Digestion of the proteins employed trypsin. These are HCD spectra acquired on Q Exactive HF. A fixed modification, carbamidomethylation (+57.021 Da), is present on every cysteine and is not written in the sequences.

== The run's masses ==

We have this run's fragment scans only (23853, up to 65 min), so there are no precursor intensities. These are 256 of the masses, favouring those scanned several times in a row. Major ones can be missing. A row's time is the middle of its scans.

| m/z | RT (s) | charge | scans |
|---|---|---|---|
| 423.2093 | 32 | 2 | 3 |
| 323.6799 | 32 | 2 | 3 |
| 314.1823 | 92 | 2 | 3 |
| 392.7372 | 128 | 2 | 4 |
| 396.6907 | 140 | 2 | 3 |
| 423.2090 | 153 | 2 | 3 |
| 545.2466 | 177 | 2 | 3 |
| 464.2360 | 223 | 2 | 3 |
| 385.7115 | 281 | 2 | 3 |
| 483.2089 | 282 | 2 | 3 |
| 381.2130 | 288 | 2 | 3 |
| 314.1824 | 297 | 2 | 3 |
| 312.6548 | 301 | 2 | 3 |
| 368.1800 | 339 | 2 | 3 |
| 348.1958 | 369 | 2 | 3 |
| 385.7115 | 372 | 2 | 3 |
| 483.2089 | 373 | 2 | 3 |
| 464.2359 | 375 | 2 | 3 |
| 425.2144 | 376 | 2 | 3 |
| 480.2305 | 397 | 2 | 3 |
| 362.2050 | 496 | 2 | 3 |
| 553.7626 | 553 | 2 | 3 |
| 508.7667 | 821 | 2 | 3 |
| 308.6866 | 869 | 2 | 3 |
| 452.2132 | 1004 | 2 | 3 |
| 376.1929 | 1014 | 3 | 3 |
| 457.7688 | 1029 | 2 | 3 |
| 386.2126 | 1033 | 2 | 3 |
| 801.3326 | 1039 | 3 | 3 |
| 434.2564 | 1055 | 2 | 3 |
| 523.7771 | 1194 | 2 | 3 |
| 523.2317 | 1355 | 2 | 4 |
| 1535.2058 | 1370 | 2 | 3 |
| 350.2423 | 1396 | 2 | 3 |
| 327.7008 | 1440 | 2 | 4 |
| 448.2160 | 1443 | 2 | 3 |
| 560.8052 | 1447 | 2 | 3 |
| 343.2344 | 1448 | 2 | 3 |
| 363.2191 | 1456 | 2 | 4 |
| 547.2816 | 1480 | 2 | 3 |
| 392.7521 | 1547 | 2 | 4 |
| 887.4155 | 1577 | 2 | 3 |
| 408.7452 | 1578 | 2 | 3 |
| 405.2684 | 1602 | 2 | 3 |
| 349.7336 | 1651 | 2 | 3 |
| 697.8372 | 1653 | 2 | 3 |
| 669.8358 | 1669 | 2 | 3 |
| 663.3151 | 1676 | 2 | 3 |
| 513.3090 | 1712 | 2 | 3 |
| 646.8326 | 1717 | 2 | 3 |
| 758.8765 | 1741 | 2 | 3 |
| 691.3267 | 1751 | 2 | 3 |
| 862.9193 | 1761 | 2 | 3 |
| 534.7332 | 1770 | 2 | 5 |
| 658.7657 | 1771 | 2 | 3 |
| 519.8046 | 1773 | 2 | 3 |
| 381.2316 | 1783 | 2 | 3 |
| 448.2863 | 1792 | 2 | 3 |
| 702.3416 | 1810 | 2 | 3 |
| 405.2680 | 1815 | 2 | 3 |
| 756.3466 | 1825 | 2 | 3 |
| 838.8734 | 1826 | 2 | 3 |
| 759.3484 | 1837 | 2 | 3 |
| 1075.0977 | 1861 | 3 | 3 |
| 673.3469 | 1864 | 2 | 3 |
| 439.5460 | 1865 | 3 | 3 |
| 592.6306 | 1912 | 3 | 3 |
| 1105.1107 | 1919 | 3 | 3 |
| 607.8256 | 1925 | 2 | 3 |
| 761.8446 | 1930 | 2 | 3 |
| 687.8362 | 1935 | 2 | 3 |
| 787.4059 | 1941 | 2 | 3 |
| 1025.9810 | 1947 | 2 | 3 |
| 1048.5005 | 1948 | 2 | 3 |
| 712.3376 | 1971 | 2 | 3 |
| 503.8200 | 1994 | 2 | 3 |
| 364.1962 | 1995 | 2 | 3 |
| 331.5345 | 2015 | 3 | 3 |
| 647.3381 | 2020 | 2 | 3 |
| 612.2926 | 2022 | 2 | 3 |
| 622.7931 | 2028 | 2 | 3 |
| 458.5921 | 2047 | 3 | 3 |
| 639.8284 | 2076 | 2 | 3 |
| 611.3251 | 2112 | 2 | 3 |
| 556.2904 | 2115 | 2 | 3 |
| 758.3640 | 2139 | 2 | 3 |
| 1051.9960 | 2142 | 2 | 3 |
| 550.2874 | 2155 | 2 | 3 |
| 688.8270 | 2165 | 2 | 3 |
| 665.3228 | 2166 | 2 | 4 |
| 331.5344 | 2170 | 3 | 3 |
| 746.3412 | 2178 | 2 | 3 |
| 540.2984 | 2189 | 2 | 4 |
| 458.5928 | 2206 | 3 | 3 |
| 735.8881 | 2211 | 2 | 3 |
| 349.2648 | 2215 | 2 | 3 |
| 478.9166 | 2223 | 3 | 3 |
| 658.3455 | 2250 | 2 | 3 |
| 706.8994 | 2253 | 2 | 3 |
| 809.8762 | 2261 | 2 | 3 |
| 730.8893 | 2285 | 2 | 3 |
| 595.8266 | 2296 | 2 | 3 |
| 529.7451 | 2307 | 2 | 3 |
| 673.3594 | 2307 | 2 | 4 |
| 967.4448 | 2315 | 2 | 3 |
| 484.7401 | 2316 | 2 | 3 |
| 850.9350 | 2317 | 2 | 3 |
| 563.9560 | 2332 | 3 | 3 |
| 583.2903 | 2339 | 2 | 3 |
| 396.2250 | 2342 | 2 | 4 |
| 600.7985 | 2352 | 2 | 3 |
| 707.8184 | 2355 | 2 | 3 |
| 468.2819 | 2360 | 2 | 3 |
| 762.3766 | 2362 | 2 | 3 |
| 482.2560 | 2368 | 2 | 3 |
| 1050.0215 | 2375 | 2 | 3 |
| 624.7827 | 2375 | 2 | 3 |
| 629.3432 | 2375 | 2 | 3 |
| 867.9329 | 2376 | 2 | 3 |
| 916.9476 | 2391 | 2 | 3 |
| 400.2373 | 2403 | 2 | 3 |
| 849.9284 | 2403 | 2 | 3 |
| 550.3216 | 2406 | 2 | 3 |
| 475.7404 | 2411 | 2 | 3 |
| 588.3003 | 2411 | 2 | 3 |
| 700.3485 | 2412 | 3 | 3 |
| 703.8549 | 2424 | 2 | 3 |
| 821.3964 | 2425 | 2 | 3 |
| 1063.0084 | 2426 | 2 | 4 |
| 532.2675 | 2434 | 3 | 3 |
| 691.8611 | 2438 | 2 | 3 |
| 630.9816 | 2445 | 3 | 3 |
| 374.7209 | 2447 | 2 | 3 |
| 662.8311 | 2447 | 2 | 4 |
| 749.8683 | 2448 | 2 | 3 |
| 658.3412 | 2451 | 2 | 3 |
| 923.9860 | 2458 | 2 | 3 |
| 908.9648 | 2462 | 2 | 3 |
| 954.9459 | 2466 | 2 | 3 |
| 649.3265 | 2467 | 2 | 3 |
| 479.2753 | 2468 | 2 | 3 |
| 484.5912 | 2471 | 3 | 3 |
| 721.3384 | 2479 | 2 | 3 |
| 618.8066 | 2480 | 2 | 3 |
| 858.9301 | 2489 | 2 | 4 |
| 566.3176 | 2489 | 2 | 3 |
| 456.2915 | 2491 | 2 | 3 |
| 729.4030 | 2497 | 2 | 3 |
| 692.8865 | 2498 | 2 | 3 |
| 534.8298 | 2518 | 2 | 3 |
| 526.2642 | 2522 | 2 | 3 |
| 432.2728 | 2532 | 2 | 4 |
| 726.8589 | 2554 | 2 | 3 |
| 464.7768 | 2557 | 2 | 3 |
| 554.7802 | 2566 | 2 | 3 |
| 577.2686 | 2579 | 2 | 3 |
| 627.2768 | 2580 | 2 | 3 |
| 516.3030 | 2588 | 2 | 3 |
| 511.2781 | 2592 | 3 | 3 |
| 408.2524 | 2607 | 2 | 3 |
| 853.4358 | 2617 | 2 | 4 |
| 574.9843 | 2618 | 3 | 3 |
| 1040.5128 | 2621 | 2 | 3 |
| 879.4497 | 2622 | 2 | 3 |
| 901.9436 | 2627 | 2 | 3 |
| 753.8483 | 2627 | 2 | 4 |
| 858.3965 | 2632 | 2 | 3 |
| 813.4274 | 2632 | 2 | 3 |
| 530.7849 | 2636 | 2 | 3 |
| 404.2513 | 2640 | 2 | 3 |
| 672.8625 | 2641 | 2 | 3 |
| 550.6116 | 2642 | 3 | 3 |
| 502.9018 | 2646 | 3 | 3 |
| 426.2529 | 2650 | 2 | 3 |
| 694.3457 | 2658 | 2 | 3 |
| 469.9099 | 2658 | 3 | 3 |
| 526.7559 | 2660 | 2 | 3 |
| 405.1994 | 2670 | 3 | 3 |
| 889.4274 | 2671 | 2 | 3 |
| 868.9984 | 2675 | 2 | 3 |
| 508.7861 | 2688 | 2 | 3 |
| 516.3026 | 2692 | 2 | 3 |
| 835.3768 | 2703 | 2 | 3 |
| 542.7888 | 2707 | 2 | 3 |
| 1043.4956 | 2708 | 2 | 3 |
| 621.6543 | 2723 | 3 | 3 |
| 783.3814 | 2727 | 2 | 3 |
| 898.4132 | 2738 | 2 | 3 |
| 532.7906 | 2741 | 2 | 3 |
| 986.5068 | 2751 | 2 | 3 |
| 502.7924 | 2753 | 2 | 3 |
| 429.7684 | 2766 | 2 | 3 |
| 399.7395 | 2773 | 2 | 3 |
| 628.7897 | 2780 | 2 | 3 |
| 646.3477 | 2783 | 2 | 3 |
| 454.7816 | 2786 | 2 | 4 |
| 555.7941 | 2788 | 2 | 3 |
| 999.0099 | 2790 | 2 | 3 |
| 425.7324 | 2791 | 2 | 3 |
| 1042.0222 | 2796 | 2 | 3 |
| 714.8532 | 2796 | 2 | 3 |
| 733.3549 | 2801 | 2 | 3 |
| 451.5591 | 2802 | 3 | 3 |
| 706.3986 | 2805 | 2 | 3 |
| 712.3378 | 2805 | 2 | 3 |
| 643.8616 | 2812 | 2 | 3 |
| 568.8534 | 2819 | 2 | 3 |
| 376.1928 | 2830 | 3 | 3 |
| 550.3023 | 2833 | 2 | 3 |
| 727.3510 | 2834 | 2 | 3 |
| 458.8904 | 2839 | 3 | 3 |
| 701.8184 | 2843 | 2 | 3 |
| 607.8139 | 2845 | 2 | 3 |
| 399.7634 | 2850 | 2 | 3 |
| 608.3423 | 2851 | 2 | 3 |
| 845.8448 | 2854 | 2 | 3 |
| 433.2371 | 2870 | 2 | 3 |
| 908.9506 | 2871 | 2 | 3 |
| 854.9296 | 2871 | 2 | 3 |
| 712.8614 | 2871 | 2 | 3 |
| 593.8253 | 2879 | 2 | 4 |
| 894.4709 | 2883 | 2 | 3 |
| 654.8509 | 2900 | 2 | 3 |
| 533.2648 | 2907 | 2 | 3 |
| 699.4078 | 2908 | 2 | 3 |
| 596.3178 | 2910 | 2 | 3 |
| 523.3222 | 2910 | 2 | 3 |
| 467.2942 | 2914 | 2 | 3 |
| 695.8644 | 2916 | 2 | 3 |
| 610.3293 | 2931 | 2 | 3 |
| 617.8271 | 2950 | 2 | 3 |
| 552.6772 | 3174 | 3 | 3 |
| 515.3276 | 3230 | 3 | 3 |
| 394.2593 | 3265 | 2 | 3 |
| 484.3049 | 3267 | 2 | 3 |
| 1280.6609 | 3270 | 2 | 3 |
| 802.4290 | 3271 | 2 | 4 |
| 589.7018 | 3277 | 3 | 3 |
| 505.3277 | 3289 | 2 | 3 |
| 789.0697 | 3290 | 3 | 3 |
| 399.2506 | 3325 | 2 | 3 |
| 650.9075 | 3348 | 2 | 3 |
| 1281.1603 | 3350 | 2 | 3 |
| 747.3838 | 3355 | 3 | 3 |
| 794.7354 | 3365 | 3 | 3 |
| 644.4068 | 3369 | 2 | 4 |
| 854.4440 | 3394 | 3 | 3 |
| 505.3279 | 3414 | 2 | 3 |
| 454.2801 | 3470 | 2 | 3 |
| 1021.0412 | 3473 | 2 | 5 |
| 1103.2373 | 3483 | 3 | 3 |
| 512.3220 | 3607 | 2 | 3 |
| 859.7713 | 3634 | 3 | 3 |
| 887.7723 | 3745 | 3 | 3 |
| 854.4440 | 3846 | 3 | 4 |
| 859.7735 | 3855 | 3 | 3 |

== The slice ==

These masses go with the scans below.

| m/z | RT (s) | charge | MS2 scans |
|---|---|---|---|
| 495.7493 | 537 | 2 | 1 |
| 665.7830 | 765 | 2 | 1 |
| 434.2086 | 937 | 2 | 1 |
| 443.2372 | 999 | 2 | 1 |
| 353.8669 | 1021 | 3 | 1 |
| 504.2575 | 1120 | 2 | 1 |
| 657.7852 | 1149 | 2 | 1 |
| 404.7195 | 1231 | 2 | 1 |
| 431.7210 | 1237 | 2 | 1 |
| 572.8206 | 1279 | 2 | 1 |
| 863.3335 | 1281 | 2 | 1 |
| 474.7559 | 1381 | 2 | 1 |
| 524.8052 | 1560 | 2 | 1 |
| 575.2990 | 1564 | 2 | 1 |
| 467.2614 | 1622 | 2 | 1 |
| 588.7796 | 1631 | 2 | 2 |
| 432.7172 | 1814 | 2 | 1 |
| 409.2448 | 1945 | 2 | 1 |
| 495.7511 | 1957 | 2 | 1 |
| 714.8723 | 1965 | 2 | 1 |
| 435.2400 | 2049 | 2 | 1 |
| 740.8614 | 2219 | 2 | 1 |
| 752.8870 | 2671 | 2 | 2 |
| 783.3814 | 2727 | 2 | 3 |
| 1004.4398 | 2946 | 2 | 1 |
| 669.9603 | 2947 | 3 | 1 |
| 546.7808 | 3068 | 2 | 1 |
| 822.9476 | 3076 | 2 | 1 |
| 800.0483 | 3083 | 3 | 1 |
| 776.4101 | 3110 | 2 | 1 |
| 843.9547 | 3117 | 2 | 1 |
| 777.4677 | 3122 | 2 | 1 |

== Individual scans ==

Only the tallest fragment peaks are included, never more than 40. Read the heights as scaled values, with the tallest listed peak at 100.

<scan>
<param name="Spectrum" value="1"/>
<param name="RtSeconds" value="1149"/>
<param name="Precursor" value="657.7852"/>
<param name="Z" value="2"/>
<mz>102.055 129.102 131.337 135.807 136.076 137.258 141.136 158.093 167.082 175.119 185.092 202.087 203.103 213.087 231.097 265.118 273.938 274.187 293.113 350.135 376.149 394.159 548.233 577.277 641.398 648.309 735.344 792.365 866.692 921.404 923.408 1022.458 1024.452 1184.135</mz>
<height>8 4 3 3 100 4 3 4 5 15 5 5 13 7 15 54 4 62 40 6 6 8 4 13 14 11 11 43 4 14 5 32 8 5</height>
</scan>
Interpretation: YETEGSAGMDVR (99%)
Annotation: y1 = 175.119 | y2 = 274.187 | y5 = 577.277 | y6 = 648.309 | y7 = 735.344 | y8 = 792.365 | y9 = 921.404 | y10 = 1022.458 | b2 = 293.113 | b3 = 394.159 | y1-NH3 = 158.093 | b3-H2O = 376.149 | a2 = 265.118 | internal ET-CO = 203.103 | internal ET-H2O = 213.087 | internal ET = 231.097 | imm. E = 102.055 | imm. Y = 136.076

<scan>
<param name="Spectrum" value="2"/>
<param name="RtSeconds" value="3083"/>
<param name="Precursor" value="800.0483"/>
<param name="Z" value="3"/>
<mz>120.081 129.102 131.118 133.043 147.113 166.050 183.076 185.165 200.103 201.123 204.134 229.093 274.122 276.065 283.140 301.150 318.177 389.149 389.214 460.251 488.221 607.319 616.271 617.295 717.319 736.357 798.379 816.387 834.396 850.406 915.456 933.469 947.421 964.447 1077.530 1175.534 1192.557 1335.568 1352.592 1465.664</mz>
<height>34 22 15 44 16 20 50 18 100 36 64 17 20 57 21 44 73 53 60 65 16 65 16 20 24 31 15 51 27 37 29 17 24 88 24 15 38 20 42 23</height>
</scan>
Interpretation: AQTEGFTVVLCDINNEFAANGK (99%)
Annotation: y1 = 147.113 | y2 = 204.134 | y3 = 318.177 | y4 = 389.214 | y5 = 460.251 | y6 = 607.319 | y7 = 736.357 | y8 = 850.406 | y9 = 964.447 | y10 = 1077.530 | y11 = 1192.557 | y12 = 1352.592 | y13 = 1465.664 | b2 = 200.103 | b3 = 301.150 | b8 = 834.396 | b9 = 933.469 | y1-H2O = 129.102 | y9-NH3 = 947.421 | y11-NH3 = 1175.534 | y12-NH3 = 1335.568 | b2-NH3 = 183.076 | b3-H2O = 283.140 | b6-H2O = 616.271 | b7-H2O = 717.319 | b8-H2O = 816.387 | b9-H2O = 915.456 | internal TV = 201.123 | internal NN = 229.093 | internal LC = 274.122 | internal CD = 276.065 | internal LCD = 389.149 | internal VLCD = 488.221 | imm. F = 120.081 | imm. C(cam) = 133.043

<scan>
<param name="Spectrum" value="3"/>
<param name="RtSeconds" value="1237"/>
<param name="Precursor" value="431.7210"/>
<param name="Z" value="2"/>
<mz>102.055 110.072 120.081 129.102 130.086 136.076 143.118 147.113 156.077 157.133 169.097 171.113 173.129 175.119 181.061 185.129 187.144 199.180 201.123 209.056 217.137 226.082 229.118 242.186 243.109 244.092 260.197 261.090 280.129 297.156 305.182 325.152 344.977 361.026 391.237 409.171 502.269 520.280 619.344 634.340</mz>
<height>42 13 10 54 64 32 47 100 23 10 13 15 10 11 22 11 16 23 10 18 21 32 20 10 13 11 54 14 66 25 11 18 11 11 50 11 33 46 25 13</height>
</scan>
Interpretation: ENVEMLK (99%)
Annotation: y1 = 147.113 | y2 = 260.197 | y3 = 391.237 | y4 = 520.280 | y5 = 619.344 | b2 = 244.092 | y1-H2O = 129.102 | y1-NH3 = 130.086 | y2-H2O = 242.186 | y4-H2O = 502.269 | b2-H2O = 226.082 | b3-H2O = 325.152 | a1 = 102.055 | internal VE-CO = 201.123 | internal VE = 229.118 | internal EM = 261.090

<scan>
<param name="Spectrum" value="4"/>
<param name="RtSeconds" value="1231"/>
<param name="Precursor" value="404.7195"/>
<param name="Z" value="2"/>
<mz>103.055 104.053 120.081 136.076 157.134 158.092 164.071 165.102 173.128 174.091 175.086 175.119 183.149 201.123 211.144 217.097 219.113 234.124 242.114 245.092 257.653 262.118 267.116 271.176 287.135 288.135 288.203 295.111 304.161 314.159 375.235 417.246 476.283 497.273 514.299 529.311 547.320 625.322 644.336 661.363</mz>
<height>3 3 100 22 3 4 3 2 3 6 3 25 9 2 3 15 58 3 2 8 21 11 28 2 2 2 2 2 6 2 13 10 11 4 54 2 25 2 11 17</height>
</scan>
Interpretation: FNATSIR (99%)
Annotation: y1 = 175.119 | y2 = 288.203 | y3 = 375.235 | y4 = 476.283 | y5 = 547.320 | y6 = 661.363 | b2 = 262.118 | y1-NH3 = 158.092 | y2-NH3 = 271.176 | y5-H2O = 529.311 | y6-NH3 = 644.336 | b2-NH3 = 245.092 | a2 = 234.124 | internal SI-CO = 173.128 | internal SI = 201.123 | internal NAT = 287.135 | imm. F = 120.081

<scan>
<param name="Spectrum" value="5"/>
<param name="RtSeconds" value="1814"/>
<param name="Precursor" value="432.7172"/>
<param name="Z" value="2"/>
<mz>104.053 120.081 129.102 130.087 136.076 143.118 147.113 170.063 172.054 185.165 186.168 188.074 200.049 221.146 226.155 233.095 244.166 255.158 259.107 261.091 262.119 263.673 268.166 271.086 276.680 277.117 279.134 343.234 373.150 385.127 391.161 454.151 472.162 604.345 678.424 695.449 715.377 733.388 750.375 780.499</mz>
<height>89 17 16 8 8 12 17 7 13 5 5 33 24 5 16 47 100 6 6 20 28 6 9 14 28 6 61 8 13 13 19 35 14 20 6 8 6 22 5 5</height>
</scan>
Interpretation: MEFNVPK (99%)
Annotation: y1 = 147.113 | y2 = 244.166 | y3 = 343.234 | y5 = 604.345 | y6 = 733.388 | b2 = 261.091 | y1-H2O = 129.102 | y1-NH3 = 130.087 | y2-H2O = 226.155 | y6-H2O = 715.377 | a2 = 233.095 | internal EF-H2O = 259.107 | internal FN = 262.119 | internal EF = 277.117 | internal EFN-H2O = 373.150 | internal EFN = 391.161 | imm. M = 104.053 | imm. F = 120.081

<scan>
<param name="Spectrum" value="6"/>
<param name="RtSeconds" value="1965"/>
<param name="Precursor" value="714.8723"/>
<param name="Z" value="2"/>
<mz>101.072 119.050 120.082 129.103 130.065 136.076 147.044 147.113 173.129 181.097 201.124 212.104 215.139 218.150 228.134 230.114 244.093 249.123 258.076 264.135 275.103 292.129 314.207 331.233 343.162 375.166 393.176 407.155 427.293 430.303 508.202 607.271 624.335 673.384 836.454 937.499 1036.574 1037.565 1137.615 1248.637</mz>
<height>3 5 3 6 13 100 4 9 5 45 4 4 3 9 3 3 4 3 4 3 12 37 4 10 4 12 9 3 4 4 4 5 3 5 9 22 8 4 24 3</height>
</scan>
Interpretation: YQTVTYNEVLAK (99%)
Annotation: y1 = 147.113 | y2 = 218.150 | y3 = 331.233 | y4 = 430.303 | y6 = 673.384 | y7 = 836.454 | y8 = 937.499 | y9 = 1036.574 | y10 = 1137.615 | b2 = 292.129 | b3 = 393.176 | y1-H2O = 129.103 | y2-NH3 = 201.124 | y3-NH3 = 314.207 | y11-NH3 = 1248.637 | y11-H2O++ = 624.335 | b2-NH3 = 275.103 | b3-H2O = 375.166 | a2 = 264.135 | internal QT-H2O = 212.104 | internal QT = 230.114 | internal NE = 244.093 | internal NEV = 343.162 | internal YNE = 407.155 | internal TYNE = 508.202 | imm. Q = 101.072 | imm. Y = 136.076

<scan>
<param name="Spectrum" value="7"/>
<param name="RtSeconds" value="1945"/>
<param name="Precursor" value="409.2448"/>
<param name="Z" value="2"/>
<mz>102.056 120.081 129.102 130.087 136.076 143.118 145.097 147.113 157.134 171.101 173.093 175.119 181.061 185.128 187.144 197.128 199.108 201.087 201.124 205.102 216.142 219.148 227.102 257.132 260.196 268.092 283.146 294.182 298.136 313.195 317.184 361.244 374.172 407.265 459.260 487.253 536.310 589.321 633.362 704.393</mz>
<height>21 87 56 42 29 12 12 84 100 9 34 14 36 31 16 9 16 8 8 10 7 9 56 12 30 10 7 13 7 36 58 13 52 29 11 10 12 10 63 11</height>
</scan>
Interpretation: LAPEFLK (99%)
Annotation: y1 = 147.113 | y2 = 260.196 | y3 = 407.265 | y4 = 536.310 | y5 = 633.362 | y5++ = 317.184 | y6 = 704.393 | b2 = 185.128 | y1-H2O = 129.102 | y1-NH3 = 130.087 | a2 = 157.134 | internal PE-CO = 199.108 | internal PE = 227.102 | internal PEF = 374.172 | internal PEFL = 487.253 | imm. E = 102.056 | imm. F = 120.081

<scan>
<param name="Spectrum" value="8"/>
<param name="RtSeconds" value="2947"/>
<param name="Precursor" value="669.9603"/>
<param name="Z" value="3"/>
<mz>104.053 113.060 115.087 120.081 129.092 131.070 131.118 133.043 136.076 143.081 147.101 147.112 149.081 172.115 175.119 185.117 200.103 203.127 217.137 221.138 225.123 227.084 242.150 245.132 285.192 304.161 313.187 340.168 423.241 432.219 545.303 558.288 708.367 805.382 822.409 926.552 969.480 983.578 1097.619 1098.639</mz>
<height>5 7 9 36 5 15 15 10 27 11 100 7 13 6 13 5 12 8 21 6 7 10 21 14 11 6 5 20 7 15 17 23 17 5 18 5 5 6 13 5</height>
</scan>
Interpretation: AAGLYECCNFNYLQER (99%)
Annotation: y1 = 175.119 | y2 = 304.161 | y3 = 432.219 | y4 = 545.303 | y5 = 708.367 | y6 = 822.409 | y7 = 969.480 | b2 = 143.081 | b3 = 200.103 | b4 = 313.187 | y6-NH3 = 805.382 | a2 = 115.087 | a4 = 285.192 | internal AGL = 242.150 | imm. F = 120.081 | imm. C(cam) = 133.043 | imm. Y = 136.076

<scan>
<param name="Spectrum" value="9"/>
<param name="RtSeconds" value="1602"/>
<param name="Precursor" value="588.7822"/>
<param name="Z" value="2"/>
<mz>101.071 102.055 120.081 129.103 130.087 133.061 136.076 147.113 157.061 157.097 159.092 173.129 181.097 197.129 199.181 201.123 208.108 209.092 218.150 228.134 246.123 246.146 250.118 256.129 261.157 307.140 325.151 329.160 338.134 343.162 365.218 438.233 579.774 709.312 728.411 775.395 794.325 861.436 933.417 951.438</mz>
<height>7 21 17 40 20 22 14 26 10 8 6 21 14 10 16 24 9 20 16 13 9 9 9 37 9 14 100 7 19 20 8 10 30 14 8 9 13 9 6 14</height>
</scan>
Interpretation: QPELNDDFAK (99%)
Annotation: y1 = 147.113 | y2 = 218.150 | y3 = 365.218 | y6 = 709.312 | y8 = 951.438 | y1-H2O = 129.103 | y1-NH3 = 130.087 | y2-NH3 = 201.123 | b2-H2O = 208.108 | b2-NH3 = 209.092 | b3-NH3 = 338.134 | b7-H2O = 794.325 | a1 = 101.071 | p-H2O++ = 579.774 | internal LND = 343.162 | imm. E = 102.055 | imm. F = 120.081

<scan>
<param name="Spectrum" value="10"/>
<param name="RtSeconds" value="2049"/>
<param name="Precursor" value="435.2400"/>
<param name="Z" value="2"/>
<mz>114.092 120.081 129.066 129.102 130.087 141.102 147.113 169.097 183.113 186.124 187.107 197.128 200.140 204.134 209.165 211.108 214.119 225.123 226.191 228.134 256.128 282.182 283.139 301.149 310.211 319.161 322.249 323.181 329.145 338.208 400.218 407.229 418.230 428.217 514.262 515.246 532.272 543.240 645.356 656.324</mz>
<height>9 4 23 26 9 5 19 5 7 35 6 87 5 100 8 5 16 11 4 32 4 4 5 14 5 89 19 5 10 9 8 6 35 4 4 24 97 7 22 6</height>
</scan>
Interpretation: (pyro)-QIINVDGK (99%)
Annotation: y1 = 147.113 | y2 = 204.134 | y3 = 319.161 | y4 = 418.230 | y5 = 532.272 | y6 = 645.356 | y6++ = 323.181 | b2 = 225.123 | b3 = 338.208 | y1-H2O = 129.102 | y1-NH3 = 130.087 | y2-H2O = 186.124 | y2-NH3 = 187.107 | y3-H2O = 301.149 | y4-H2O = 400.218 | y5-H2O = 514.262 | y5-NH3 = 515.246 | a2 = 197.128 | a3 = 310.211 | internal IN-CO = 200.140 | internal NV = 214.119 | internal IN = 228.134 | internal NVD = 329.145

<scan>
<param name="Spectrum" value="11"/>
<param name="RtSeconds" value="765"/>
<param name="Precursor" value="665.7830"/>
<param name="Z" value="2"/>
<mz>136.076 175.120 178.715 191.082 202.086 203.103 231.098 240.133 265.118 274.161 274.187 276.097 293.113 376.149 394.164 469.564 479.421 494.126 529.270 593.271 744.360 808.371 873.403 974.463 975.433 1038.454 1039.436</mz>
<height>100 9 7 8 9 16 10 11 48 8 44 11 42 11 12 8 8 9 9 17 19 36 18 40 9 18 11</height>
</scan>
Against scan 1, the neutral mass is about 16.00 Da heavier. Shared peaks include that scan's b2, b3, y1 and y2. Shifted by that mass: scan 1's y5 to 593.271, y8 to 808.371, y10 to 1038.454.
Interpretation: YETEGSAGM(ox)DVR (99%)
Annotation: y1 = 175.120 | y2 = 274.187 | y5 = 593.271 | y8 = 808.371 | y10 = 1038.454 | b2 = 293.113 | b3 = 394.164 | y5-CH4SO = 529.270 | y8-CH4SO = 744.360 | y9-CH4SO = 873.403 | y10-CH4SO = 974.463 | b3-H2O = 376.149 | a2 = 265.118 | internal ET-CO = 203.103 | internal ET = 231.098 | imm. Y = 136.076

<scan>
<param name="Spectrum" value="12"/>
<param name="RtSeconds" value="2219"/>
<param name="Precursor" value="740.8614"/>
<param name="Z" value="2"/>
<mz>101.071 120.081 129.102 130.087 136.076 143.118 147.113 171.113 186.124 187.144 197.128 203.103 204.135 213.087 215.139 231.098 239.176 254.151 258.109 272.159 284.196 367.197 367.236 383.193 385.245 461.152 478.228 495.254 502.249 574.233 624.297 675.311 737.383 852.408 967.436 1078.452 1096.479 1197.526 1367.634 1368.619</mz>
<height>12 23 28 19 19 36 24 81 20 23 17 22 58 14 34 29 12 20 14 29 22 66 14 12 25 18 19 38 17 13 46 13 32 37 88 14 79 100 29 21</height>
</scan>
Interpretation: LGLTEDDIEQYGK (99%)
Annotation: y1 = 147.113 | y2 = 204.135 | y3 = 367.197 | y4 = 495.254 | y5 = 624.297 | y6 = 737.383 | y7 = 852.408 | y8 = 967.436 | y9 = 1096.479 | y10 = 1197.526 | y12 = 1367.634 | b2 = 171.113 | b3 = 284.196 | b4 = 385.245 | y1-H2O = 129.102 | y1-NH3 = 130.087 | y2-H2O = 186.124 | y4-NH3 = 478.228 | y12-H2O++ = 675.311 | b4-H2O = 367.236 | a2 = 143.118 | internal LT-CO = 187.144 | internal LT-H2O = 197.128 | internal TE-CO = 203.103 | internal TE-H2O = 213.087 | internal LT = 215.139 | internal TE = 231.098 | internal GLT-H2O = 254.151 | internal EQ = 258.109 | internal GLT = 272.159 | internal TEDD = 461.152 | imm. Q = 101.071 | imm. Y = 136.076

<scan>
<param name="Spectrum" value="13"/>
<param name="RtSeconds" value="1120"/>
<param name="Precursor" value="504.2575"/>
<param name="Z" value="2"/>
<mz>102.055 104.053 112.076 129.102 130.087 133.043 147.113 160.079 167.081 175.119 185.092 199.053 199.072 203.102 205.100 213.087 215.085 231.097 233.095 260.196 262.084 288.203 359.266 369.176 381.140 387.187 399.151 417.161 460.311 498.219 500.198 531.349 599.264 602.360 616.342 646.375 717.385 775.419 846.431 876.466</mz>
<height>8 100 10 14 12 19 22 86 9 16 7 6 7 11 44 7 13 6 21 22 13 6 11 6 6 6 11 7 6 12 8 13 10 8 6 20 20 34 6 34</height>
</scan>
Interpretation: MTEDATVIK (99%)
Annotation: y1 = 147.113 | y2 = 260.196 | y3 = 359.266 | y4 = 460.311 | y5 = 531.349 | y6 = 646.375 | y7 = 775.419 | y8 = 876.466 | b2 = 233.095 | y1-H2O = 129.102 | y1-NH3 = 130.087 | b2-H2O = 215.085 | a2 = 205.100 | internal TE-CO = 203.102 | internal TE-H2O = 213.087 | internal TE = 231.097 | internal DATV = 387.187 | internal TEDA = 417.161 | imm. E = 102.055 | imm. M = 104.053

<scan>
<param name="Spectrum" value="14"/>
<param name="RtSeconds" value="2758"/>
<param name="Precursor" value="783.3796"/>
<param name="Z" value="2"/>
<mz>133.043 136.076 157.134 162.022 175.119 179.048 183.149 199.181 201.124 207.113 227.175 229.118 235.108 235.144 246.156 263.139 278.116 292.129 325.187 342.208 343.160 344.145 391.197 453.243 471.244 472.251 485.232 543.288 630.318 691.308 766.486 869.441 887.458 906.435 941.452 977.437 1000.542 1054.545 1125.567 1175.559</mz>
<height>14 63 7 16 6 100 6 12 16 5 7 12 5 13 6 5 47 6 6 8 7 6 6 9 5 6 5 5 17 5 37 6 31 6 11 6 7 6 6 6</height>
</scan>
Interpretation: LIDEVGAENIAYVC (99%)
Annotation: y1 = 179.048 | y2 = 278.116 | b2 = 227.175 | b3 = 342.208 | b4 = 471.244 | b9 = 941.452 | b10 = 1054.545 | b11 = 1125.567 | b4-H2O = 453.243 | a2 = 199.181 | internal ID-CO = 201.124 | internal AY-CO = 207.113 | internal ID = 229.118 | internal AY = 235.108 | internal YV-CO = 235.144 | internal YV = 263.139 | internal DEV = 344.145 | imm. C(cam) = 133.043 | imm. Y = 136.076

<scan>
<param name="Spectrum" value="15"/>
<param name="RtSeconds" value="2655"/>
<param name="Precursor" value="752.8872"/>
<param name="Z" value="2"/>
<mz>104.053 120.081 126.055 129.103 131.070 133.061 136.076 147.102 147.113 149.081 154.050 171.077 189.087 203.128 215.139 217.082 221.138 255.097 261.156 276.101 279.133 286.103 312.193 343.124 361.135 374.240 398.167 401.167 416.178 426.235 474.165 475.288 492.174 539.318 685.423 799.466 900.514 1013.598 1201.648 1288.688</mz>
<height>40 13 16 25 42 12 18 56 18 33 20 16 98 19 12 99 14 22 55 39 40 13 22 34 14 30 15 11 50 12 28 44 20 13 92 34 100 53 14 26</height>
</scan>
Interpretation: SESGMITNPITLNK (99%)
Annotation: y1 = 147.113 | y2 = 261.156 | y3 = 374.240 | y4 = 475.288 | y6 = 685.423 | y7 = 799.466 | y8 = 900.514 | y9 = 1013.598 | y12 = 1288.688 | b2 = 217.082 | b4 = 361.135 | b5 = 492.174 | y1-H2O = 129.103 | b3-H2O = 286.103 | b4-H2O = 343.124 | b5-H2O = 474.165 | a2 = 189.087 | internal IT = 215.139 | internal SGM = 276.101 | internal PIT = 312.193 | internal ITNP = 426.235 | internal PITLN = 539.318 | imm. M = 104.053

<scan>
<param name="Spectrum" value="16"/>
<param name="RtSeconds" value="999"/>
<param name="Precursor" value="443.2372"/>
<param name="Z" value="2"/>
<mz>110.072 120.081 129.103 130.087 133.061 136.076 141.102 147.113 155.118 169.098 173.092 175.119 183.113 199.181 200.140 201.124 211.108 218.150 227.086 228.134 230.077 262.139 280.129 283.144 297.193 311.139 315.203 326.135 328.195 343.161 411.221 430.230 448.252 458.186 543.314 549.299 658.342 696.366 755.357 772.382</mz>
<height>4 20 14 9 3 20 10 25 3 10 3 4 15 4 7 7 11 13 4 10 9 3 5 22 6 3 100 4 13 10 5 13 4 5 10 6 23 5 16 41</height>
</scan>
Interpretation: INDLDPAK (99%)
Annotation: y1 = 147.113 | y2 = 218.150 | y3 = 315.203 | y4 = 430.230 | y5 = 543.314 | y6 = 658.342 | y7 = 772.382 | b2 = 228.134 | b3 = 343.161 | y1-H2O = 129.103 | y1-NH3 = 130.087 | y2-NH3 = 201.124 | y3-H2O = 297.193 | y7-NH3 = 755.357 | b2-NH3 = 211.108 | b3-NH3 = 326.135 | a2 = 200.140 | internal PA-CO = 141.102 | internal PA = 169.098 | internal ND = 230.077 | internal NDLD = 458.186

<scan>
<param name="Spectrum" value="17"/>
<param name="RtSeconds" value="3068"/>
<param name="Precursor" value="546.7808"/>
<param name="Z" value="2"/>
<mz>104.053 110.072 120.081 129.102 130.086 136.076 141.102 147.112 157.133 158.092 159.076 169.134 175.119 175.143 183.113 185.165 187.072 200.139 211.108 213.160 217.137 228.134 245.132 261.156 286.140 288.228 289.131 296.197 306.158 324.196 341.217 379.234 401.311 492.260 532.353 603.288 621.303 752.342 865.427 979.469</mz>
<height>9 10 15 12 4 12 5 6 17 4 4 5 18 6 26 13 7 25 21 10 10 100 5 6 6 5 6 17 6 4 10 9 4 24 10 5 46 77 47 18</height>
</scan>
Interpretation: LNIMESVMR (99%)
Annotation: y1 = 175.119 | y2 = 306.158 | y4 = 492.260 | y5 = 621.303 | y6 = 752.342 | y7 = 865.427 | y8 = 979.469 | b2 = 228.134 | b3 = 341.217 | y1-NH3 = 158.092 | y2-NH3 = 289.131 | y5-H2O = 603.288 | b2-NH3 = 211.108 | a2 = 200.139 | internal IM-CO = 217.137 | internal IM = 245.132 | imm. M = 104.053

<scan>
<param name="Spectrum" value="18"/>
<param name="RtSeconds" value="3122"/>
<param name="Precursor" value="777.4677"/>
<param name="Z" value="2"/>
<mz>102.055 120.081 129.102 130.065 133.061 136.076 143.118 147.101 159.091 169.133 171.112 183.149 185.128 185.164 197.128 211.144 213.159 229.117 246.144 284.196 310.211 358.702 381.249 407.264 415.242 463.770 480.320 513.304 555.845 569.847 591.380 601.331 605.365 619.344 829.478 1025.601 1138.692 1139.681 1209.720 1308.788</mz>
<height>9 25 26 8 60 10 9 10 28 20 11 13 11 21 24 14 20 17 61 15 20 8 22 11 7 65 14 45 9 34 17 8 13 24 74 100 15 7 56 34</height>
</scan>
Interpretation: KIETFPLPVIAVIN (99%)
Annotation: y1 = 133.061 | y2 = 246.144 | b5 = 619.344 | b7 = 829.478 | b7++ = 415.242 | b8++ = 463.770 | b9 = 1025.601 | b9++ = 513.304 | b10 = 1138.692 | b10++ = 569.847 | b11 = 1209.720 | b11++ = 605.365 | b12 = 1308.788 | y2-NH3 = 229.117 | b5-H2O = 601.331 | internal AV-CO = 143.118 | internal PV-CO = 169.133 | internal AV = 171.112 | internal PL-CO = 183.149 | internal IA = 185.128 | internal VI-CO = 185.164 | internal PV = 197.128 | internal PL = 211.144 | internal VI = 213.159 | internal VIA = 284.196 | internal LPV = 310.211 | internal PVIA = 381.249 | internal PLPV = 407.264 | internal PVIAV = 480.320 | imm. E = 102.055 | imm. F = 120.081

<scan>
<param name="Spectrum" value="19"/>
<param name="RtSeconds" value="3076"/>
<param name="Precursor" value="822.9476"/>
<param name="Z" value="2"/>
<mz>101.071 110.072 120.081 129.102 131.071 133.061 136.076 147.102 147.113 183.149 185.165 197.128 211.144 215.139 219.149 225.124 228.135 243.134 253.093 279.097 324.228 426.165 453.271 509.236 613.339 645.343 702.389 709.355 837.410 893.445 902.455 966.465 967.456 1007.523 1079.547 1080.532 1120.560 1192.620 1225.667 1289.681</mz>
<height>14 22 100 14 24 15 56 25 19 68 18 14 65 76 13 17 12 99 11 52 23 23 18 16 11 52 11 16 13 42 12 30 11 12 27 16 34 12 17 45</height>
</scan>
Interpretation: ELLPLLEQTVQM(ox)SK (99%)
Annotation: y1 = 147.113 | y4 = 509.236 | y6 = 709.355 | y7 = 837.410 | y8 = 966.465 | y9 = 1079.547 | y10 = 1192.620 | y11 = 1289.681 | y11++ = 645.343 | b2 = 243.134 | b4 = 453.271 | y1-H2O = 129.102 | y8-CH4SO = 902.455 | y11-CH4SO++ = 613.339 | b2-H2O = 225.124 | a2 = 215.139 | internal LLP = 324.228 | imm. Q = 101.071

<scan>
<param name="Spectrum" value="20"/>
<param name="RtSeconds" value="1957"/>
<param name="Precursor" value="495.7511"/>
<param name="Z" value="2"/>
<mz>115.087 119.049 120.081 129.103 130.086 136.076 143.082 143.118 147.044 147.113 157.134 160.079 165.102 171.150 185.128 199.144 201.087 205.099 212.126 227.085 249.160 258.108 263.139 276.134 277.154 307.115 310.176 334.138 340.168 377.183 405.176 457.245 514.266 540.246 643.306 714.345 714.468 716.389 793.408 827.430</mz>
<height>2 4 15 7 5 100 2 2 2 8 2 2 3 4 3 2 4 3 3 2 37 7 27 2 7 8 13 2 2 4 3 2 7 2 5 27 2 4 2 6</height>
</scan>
Interpretation: YLAEGFYK (99%)
Annotation: y1 = 147.113 | y2 = 310.176 | y3 = 457.245 | y4 = 514.266 | y5 = 643.306 | y6 = 714.345 | y7 = 827.430 | b2 = 277.154 | y1-H2O = 129.103 | y1-NH3 = 130.086 | a2 = 249.160 | internal LA-CO = 157.134 | internal LA = 185.128 | internal AE = 201.087 | internal GF = 205.099 | internal AEG = 258.108 | internal EGF = 334.138 | internal AEGF = 405.176 | imm. F = 120.081 | imm. Y = 136.076

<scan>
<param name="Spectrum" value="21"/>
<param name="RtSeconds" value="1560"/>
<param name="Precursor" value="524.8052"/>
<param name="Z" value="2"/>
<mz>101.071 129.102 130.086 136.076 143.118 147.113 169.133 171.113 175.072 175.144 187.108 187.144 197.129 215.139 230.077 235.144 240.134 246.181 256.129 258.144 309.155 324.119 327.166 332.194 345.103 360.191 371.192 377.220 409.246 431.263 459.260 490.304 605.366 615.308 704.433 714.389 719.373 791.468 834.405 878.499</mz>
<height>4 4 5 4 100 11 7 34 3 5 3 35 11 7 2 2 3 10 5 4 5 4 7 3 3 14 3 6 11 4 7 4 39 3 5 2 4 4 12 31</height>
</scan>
Interpretation: AVSSVPVYVK (99%)
Annotation: y1 = 147.113 | y2 = 246.181 | y3 = 409.246 | y5 = 605.366 | y6 = 704.433 | y7 = 791.468 | y8 = 878.499 | b2 = 171.113 | b3 = 258.144 | y1-H2O = 129.102 | y1-NH3 = 130.086 | y4-H2O = 490.304 | b3-H2O = 240.134 | b4-H2O = 327.166 | a2 = 143.118 | internal VP-CO = 169.133 | internal SS = 175.072 | internal VS = 187.108 | internal VP = 197.129 | internal PVY = 360.191 | internal SSVP = 371.192 | internal VPVY = 459.260 | imm. Y = 136.076

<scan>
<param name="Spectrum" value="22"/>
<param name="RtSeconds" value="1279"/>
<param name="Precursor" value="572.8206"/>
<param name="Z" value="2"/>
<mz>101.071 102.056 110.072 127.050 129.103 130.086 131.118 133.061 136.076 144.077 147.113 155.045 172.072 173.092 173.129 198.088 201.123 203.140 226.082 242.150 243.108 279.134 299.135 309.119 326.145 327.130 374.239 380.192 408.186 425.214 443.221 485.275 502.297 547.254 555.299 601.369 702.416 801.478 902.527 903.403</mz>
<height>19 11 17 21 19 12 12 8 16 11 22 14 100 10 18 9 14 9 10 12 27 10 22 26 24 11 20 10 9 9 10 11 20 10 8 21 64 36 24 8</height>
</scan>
Interpretation: GNATVTVQNLK (99%)
Annotation: y1 = 147.113 | y3 = 374.239 | y4 = 502.297 | y5 = 601.369 | y6 = 702.416 | y7 = 801.478 | y8 = 902.527 | b2 = 172.072 | b3 = 243.108 | b5 = 443.221 | y1-H2O = 129.103 | y1-NH3 = 130.086 | y4-NH3 = 485.275 | b2-NH3 = 155.045 | b3-NH3 = 226.082 | b4-H2O = 326.145 | b4-NH3 = 327.130 | b5-H2O = 425.214 | a2 = 144.077 | internal AT = 173.092 | internal TV-CO = 173.129 | internal TV = 201.123 | imm. Q = 101.071

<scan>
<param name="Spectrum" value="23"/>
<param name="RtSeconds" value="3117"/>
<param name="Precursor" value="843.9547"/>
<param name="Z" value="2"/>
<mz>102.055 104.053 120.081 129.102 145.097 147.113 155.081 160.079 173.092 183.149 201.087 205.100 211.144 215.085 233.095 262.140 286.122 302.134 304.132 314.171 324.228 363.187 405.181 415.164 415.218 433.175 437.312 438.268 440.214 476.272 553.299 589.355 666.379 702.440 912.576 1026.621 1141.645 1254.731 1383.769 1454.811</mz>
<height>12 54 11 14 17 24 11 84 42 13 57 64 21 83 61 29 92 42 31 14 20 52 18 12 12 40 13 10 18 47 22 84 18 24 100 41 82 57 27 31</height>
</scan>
Interpretation: MTAELDNPLILLTDK (99%)
Annotation: y1 = 147.113 | y2 = 262.140 | y3 = 363.187 | y4 = 476.272 | y5 = 589.355 | y6 = 702.440 | y8 = 912.576 | y9 = 1026.621 | y10 = 1141.645 | y11 = 1254.731 | y12 = 1383.769 | y13 = 1454.811 | b2 = 233.095 | b3 = 304.132 | b4 = 433.175 | y1-H2O = 129.102 | b2-H2O = 215.085 | b3-H2O = 286.122 | b4-H2O = 415.164 | a2 = 205.100 | a4 = 405.181 | internal TA-CO = 145.097 | internal TA-H2O = 155.081 | internal TA = 173.092 | internal PL-CO = 183.149 | internal AE = 201.087 | internal PL = 211.144 | internal TAE = 302.134 | internal AEL = 314.171 | internal PLI = 324.228 | internal TAEL = 415.218 | internal PLIL = 437.312 | internal NPLI = 438.268 | internal LDNP = 440.214 | imm. E = 102.055 | imm. M = 104.053

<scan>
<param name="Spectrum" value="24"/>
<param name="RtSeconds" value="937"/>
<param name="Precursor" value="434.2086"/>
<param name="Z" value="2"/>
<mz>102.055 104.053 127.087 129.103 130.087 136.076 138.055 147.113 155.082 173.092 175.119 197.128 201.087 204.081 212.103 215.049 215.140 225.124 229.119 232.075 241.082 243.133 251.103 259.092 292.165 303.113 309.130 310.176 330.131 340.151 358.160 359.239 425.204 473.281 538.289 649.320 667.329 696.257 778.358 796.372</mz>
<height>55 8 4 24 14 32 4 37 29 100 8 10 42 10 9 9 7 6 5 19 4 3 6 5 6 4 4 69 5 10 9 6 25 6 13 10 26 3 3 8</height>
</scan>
Interpretation: AEEIDYK (99%)
Annotation: y1 = 147.113 | y2 = 310.176 | y3 = 425.204 | y4 = 538.289 | y5 = 667.329 | y6 = 796.372 | b2 = 201.087 | b3 = 330.131 | y1-H2O = 129.103 | y1-NH3 = 130.087 | y2-H2O = 292.165 | y5-H2O = 649.320 | y6-H2O = 778.358 | a2 = 173.092 | internal EI-CO = 215.140 | internal EI-H2O = 225.124 | internal ID = 229.119 | internal EE-H2O = 241.082 | internal EI = 243.133 | internal EE = 259.092 | internal EID-H2O = 340.151 | internal EID = 358.160 | imm. E = 102.055 | imm. Y = 136.076

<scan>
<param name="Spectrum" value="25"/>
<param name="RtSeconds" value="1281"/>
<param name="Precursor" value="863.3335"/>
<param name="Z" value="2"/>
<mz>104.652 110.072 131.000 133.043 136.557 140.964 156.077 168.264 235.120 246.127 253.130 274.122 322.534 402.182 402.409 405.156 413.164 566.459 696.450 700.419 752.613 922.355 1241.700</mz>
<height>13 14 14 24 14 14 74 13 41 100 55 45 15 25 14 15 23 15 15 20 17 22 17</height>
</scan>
Interpretation: CIQCNQCSYVCPH (99%)
Annotation: y1 = 156.077 | y2 = 253.130 | y3 = 413.164 | y7 = 922.355 | b2 = 274.122 | b3 = 402.182 | y2-H2O = 235.120 | a1 = 133.043 | a2 = 246.127 | imm. H = 110.072

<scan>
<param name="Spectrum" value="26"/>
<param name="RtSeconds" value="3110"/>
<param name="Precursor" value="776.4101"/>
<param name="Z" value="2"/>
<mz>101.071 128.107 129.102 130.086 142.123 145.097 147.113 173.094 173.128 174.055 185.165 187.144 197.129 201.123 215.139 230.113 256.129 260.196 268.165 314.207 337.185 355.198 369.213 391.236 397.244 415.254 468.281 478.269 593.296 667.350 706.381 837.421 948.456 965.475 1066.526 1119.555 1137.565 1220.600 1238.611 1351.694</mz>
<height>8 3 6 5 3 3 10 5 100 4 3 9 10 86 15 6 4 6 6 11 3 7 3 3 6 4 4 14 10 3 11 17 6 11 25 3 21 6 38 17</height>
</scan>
Interpretation: TVITATQMLDSMIK (99%)
Annotation: y1 = 147.113 | y2 = 260.196 | y3 = 391.236 | y4 = 478.269 | y5 = 593.296 | y6 = 706.381 | y7 = 837.421 | y8 = 965.475 | y9 = 1066.526 | y10 = 1137.565 | y11 = 1238.611 | y12 = 1351.694 | b2 = 201.123 | b3 = 314.207 | b4 = 415.254 | y1-H2O = 129.102 | y1-NH3 = 130.086 | y8-NH3 = 948.456 | y10-H2O = 1119.555 | y11-H2O = 1220.600 | y12-H2O++ = 667.350 | b4-H2O = 397.244 | b5-H2O = 468.281 | a2 = 173.128 | internal IT-CO = 187.144 | internal IT-H2O = 197.129 | internal IT = 215.139 | internal TQ = 230.113 | imm. Q = 101.071

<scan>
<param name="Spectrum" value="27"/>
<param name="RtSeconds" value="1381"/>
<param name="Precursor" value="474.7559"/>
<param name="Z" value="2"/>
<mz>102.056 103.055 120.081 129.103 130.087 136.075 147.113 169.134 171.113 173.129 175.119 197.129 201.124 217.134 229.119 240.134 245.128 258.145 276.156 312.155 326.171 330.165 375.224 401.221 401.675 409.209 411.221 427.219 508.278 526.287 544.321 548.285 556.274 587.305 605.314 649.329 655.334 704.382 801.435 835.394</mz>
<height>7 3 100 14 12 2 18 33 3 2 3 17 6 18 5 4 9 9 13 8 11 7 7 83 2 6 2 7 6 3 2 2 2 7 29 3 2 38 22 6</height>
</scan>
Interpretation: FPVETVEK (99%)
Annotation: y1 = 147.113 | y2 = 276.156 | y3 = 375.224 | y5 = 605.314 | y6 = 704.382 | y7 = 801.435 | y7++ = 401.221 | b2 = 245.128 | y1-H2O = 129.103 | y1-NH3 = 130.087 | y2-H2O = 258.145 | y5-H2O = 587.305 | b5-H2O = 556.274 | a2 = 217.134 | internal PV-CO = 169.134 | internal TV-CO = 173.129 | internal PV = 197.129 | internal TV = 201.124 | internal VE = 229.119 | internal VET-H2O = 312.155 | internal PVE = 326.171 | internal VET = 330.165 | internal PVET = 427.219 | internal PVETV = 526.287 | internal PVETVE = 655.334 | imm. E = 102.056 | imm. F = 120.081

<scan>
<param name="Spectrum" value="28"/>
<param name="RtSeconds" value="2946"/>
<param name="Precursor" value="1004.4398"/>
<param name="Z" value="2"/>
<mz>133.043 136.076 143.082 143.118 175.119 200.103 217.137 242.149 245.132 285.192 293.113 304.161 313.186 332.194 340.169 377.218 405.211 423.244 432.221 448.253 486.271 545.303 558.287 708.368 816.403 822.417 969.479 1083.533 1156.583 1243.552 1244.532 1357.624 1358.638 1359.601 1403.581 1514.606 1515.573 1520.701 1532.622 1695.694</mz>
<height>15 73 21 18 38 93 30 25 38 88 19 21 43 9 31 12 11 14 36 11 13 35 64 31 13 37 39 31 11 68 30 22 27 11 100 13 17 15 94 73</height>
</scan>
The same neutral mass as scan 8, at another charge and at about the same time. Shared peaks include scan 8's b4, y1, y2, y3, y4, y5, y6 and y7.
Interpretation: AAGLYECCNFNYLQER (99%)
Annotation: y1 = 175.119 | y2 = 304.161 | y3 = 432.221 | y4 = 545.303 | y5 = 708.368 | y6 = 822.417 | y7 = 969.479 | y8 = 1083.533 | y9 = 1243.552 | y10 = 1403.581 | y11 = 1532.622 | y12 = 1695.694 | b2 = 143.082 | b3 = 200.103 | b4 = 313.186 | y11-H2O = 1514.606 | a4 = 285.192 | internal LQ = 242.149 | internal YE = 293.113 | internal YLQ = 405.211 | imm. C(cam) = 133.043 | imm. Y = 136.076

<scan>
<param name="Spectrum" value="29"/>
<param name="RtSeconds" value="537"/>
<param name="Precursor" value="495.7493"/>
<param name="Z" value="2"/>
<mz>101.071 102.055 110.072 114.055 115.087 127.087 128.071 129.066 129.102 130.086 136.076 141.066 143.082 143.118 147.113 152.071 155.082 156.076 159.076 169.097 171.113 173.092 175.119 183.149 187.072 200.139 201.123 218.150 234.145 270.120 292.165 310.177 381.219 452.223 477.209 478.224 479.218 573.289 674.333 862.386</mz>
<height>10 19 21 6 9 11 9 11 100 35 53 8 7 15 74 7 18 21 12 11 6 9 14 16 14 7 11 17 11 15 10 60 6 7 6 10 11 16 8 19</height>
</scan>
Interpretation: KGMTPEEAK (99%)
Annotation: y1 = 147.113 | y2 = 218.150 | y5 = 573.289 | y6 = 674.333 | y1-H2O = 129.102 | y1-NH3 = 130.086 | y2-H2O = 200.139 | y2-NH3 = 201.123 | b2-NH3 = 169.097 | imm. E = 102.055

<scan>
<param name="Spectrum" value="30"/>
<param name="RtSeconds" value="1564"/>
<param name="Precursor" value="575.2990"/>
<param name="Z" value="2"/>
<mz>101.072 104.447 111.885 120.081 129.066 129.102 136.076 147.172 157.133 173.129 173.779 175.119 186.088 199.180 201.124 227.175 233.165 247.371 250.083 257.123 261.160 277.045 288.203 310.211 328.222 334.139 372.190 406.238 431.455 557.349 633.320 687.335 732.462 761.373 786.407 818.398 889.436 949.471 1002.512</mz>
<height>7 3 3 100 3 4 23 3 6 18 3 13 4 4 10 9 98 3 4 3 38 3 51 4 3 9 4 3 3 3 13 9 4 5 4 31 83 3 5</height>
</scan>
Interpretation: FLAGQTEDIR (99%)
Annotation: y1 = 175.119 | y2 = 288.203 | y5 = 633.320 | y6 = 761.373 | y7 = 818.398 | y8 = 889.436 | y9 = 1002.512 | b2 = 261.160 | y6-H2O++ = 372.190 | a2 = 233.165 | internal AG = 129.066 | internal GQ = 186.088 | internal AGQ = 257.123 | imm. Q = 101.072 | imm. F = 120.081

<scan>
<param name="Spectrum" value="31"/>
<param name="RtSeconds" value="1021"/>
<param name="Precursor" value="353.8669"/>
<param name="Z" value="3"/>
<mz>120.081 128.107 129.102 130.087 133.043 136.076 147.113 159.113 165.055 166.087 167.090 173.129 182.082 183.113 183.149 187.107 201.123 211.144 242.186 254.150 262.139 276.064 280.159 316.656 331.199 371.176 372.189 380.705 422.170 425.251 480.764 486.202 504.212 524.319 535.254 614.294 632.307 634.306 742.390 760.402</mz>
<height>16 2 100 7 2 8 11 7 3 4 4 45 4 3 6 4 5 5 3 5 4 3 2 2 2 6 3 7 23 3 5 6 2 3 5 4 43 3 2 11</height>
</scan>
Interpretation: VSIKPICDK (99%)
Annotation: y1 = 147.113 | y2 = 262.139 | y3 = 422.170 | y4 = 535.254 | y5 = 632.307 | y5++ = 316.656 | y6 = 760.402 | y6++ = 380.705 | y8++ = 480.764 | b2 = 187.107 | y1-H2O = 129.102 | y1-NH3 = 130.087 | y5-H2O = 614.294 | y6-H2O = 742.390 | y6-NH3++ = 372.189 | a2 = 159.113 | internal PIC = 371.176 | internal PICD = 486.202 | imm. C(cam) = 133.043

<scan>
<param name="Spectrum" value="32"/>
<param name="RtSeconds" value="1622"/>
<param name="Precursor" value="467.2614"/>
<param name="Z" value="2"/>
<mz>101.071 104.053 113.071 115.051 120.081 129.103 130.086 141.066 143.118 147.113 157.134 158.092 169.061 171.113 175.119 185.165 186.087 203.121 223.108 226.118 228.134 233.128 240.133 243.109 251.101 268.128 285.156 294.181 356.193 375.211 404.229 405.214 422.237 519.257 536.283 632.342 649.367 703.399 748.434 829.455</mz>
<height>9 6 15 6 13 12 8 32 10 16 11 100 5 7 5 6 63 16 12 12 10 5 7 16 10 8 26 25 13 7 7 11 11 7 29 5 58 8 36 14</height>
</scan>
Interpretation: NAVLNQFK (99%)
Annotation: y1 = 147.113 | y2 = 294.181 | y3 = 422.237 | y4 = 536.283 | y5 = 649.367 | y6 = 748.434 | b2 = 186.087 | b3 = 285.156 | y1-H2O = 129.103 | y1-NH3 = 130.086 | y3-H2O = 404.229 | y3-NH3 = 405.214 | y4-NH3 = 519.257 | y5-NH3 = 632.342 | b2-NH3 = 169.061 | b3-NH3 = 268.128 | a2 = 158.092 | internal AV-CO = 143.118 | internal AV = 171.113 | internal LN = 228.134 | internal NQ = 243.109 | internal LNQ = 356.193 | imm. Q = 101.071 | imm. F = 120.081

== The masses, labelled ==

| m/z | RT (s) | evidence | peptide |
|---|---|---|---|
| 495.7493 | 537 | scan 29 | KGMTPEEAK |
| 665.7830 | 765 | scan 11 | YETEGSAGM(ox)DVR |
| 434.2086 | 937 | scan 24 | AEEIDYK |
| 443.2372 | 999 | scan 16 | INDLDPAK |
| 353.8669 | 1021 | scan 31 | VSIKPICDK |
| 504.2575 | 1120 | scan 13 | MTEDATVIK |
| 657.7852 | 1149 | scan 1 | YETEGSAGMDVR |
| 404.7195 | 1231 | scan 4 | FNATSIR |
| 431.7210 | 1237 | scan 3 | ENVEMLK |
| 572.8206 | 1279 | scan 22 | GNATVTVQNLK |
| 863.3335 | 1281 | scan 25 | CIQCNQCSYVCPH |
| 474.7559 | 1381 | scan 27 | FPVETVEK |
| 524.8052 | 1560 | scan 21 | AVSSVPVYVK |
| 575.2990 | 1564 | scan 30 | FLAGQTEDIR |
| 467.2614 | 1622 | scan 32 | NAVLNQFK |
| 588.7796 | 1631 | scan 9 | QPELNDDFAK |
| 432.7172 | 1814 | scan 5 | MEFNVPK |
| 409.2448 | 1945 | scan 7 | LAPEFLK |
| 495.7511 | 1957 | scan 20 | YLAEGFYK |
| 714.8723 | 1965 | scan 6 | YQTVTYNEVLAK |
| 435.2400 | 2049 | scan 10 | (pyro)-QIINVDGK |
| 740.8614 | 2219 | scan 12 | LGLTEDDIEQYGK |
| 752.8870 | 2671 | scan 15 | SESGMITNPITLNK |
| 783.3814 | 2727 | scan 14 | LIDEVGAENIAYVC |
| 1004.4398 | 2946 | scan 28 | AAGLYECCNFNYLQER |
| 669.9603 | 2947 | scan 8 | AAGLYECCNFNYLQER |
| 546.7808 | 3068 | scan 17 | LNIMESVMR |
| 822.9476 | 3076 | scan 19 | ELLPLLEQTVQM(ox)SK |
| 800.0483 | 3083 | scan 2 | AQTEGFTVVLCDINNEFAANGK |
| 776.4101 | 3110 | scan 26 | TVITATQMLDSMIK |
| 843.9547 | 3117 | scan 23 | MTAELDNPLILLTDK |
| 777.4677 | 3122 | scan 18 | KIETFPLPVIAVIN |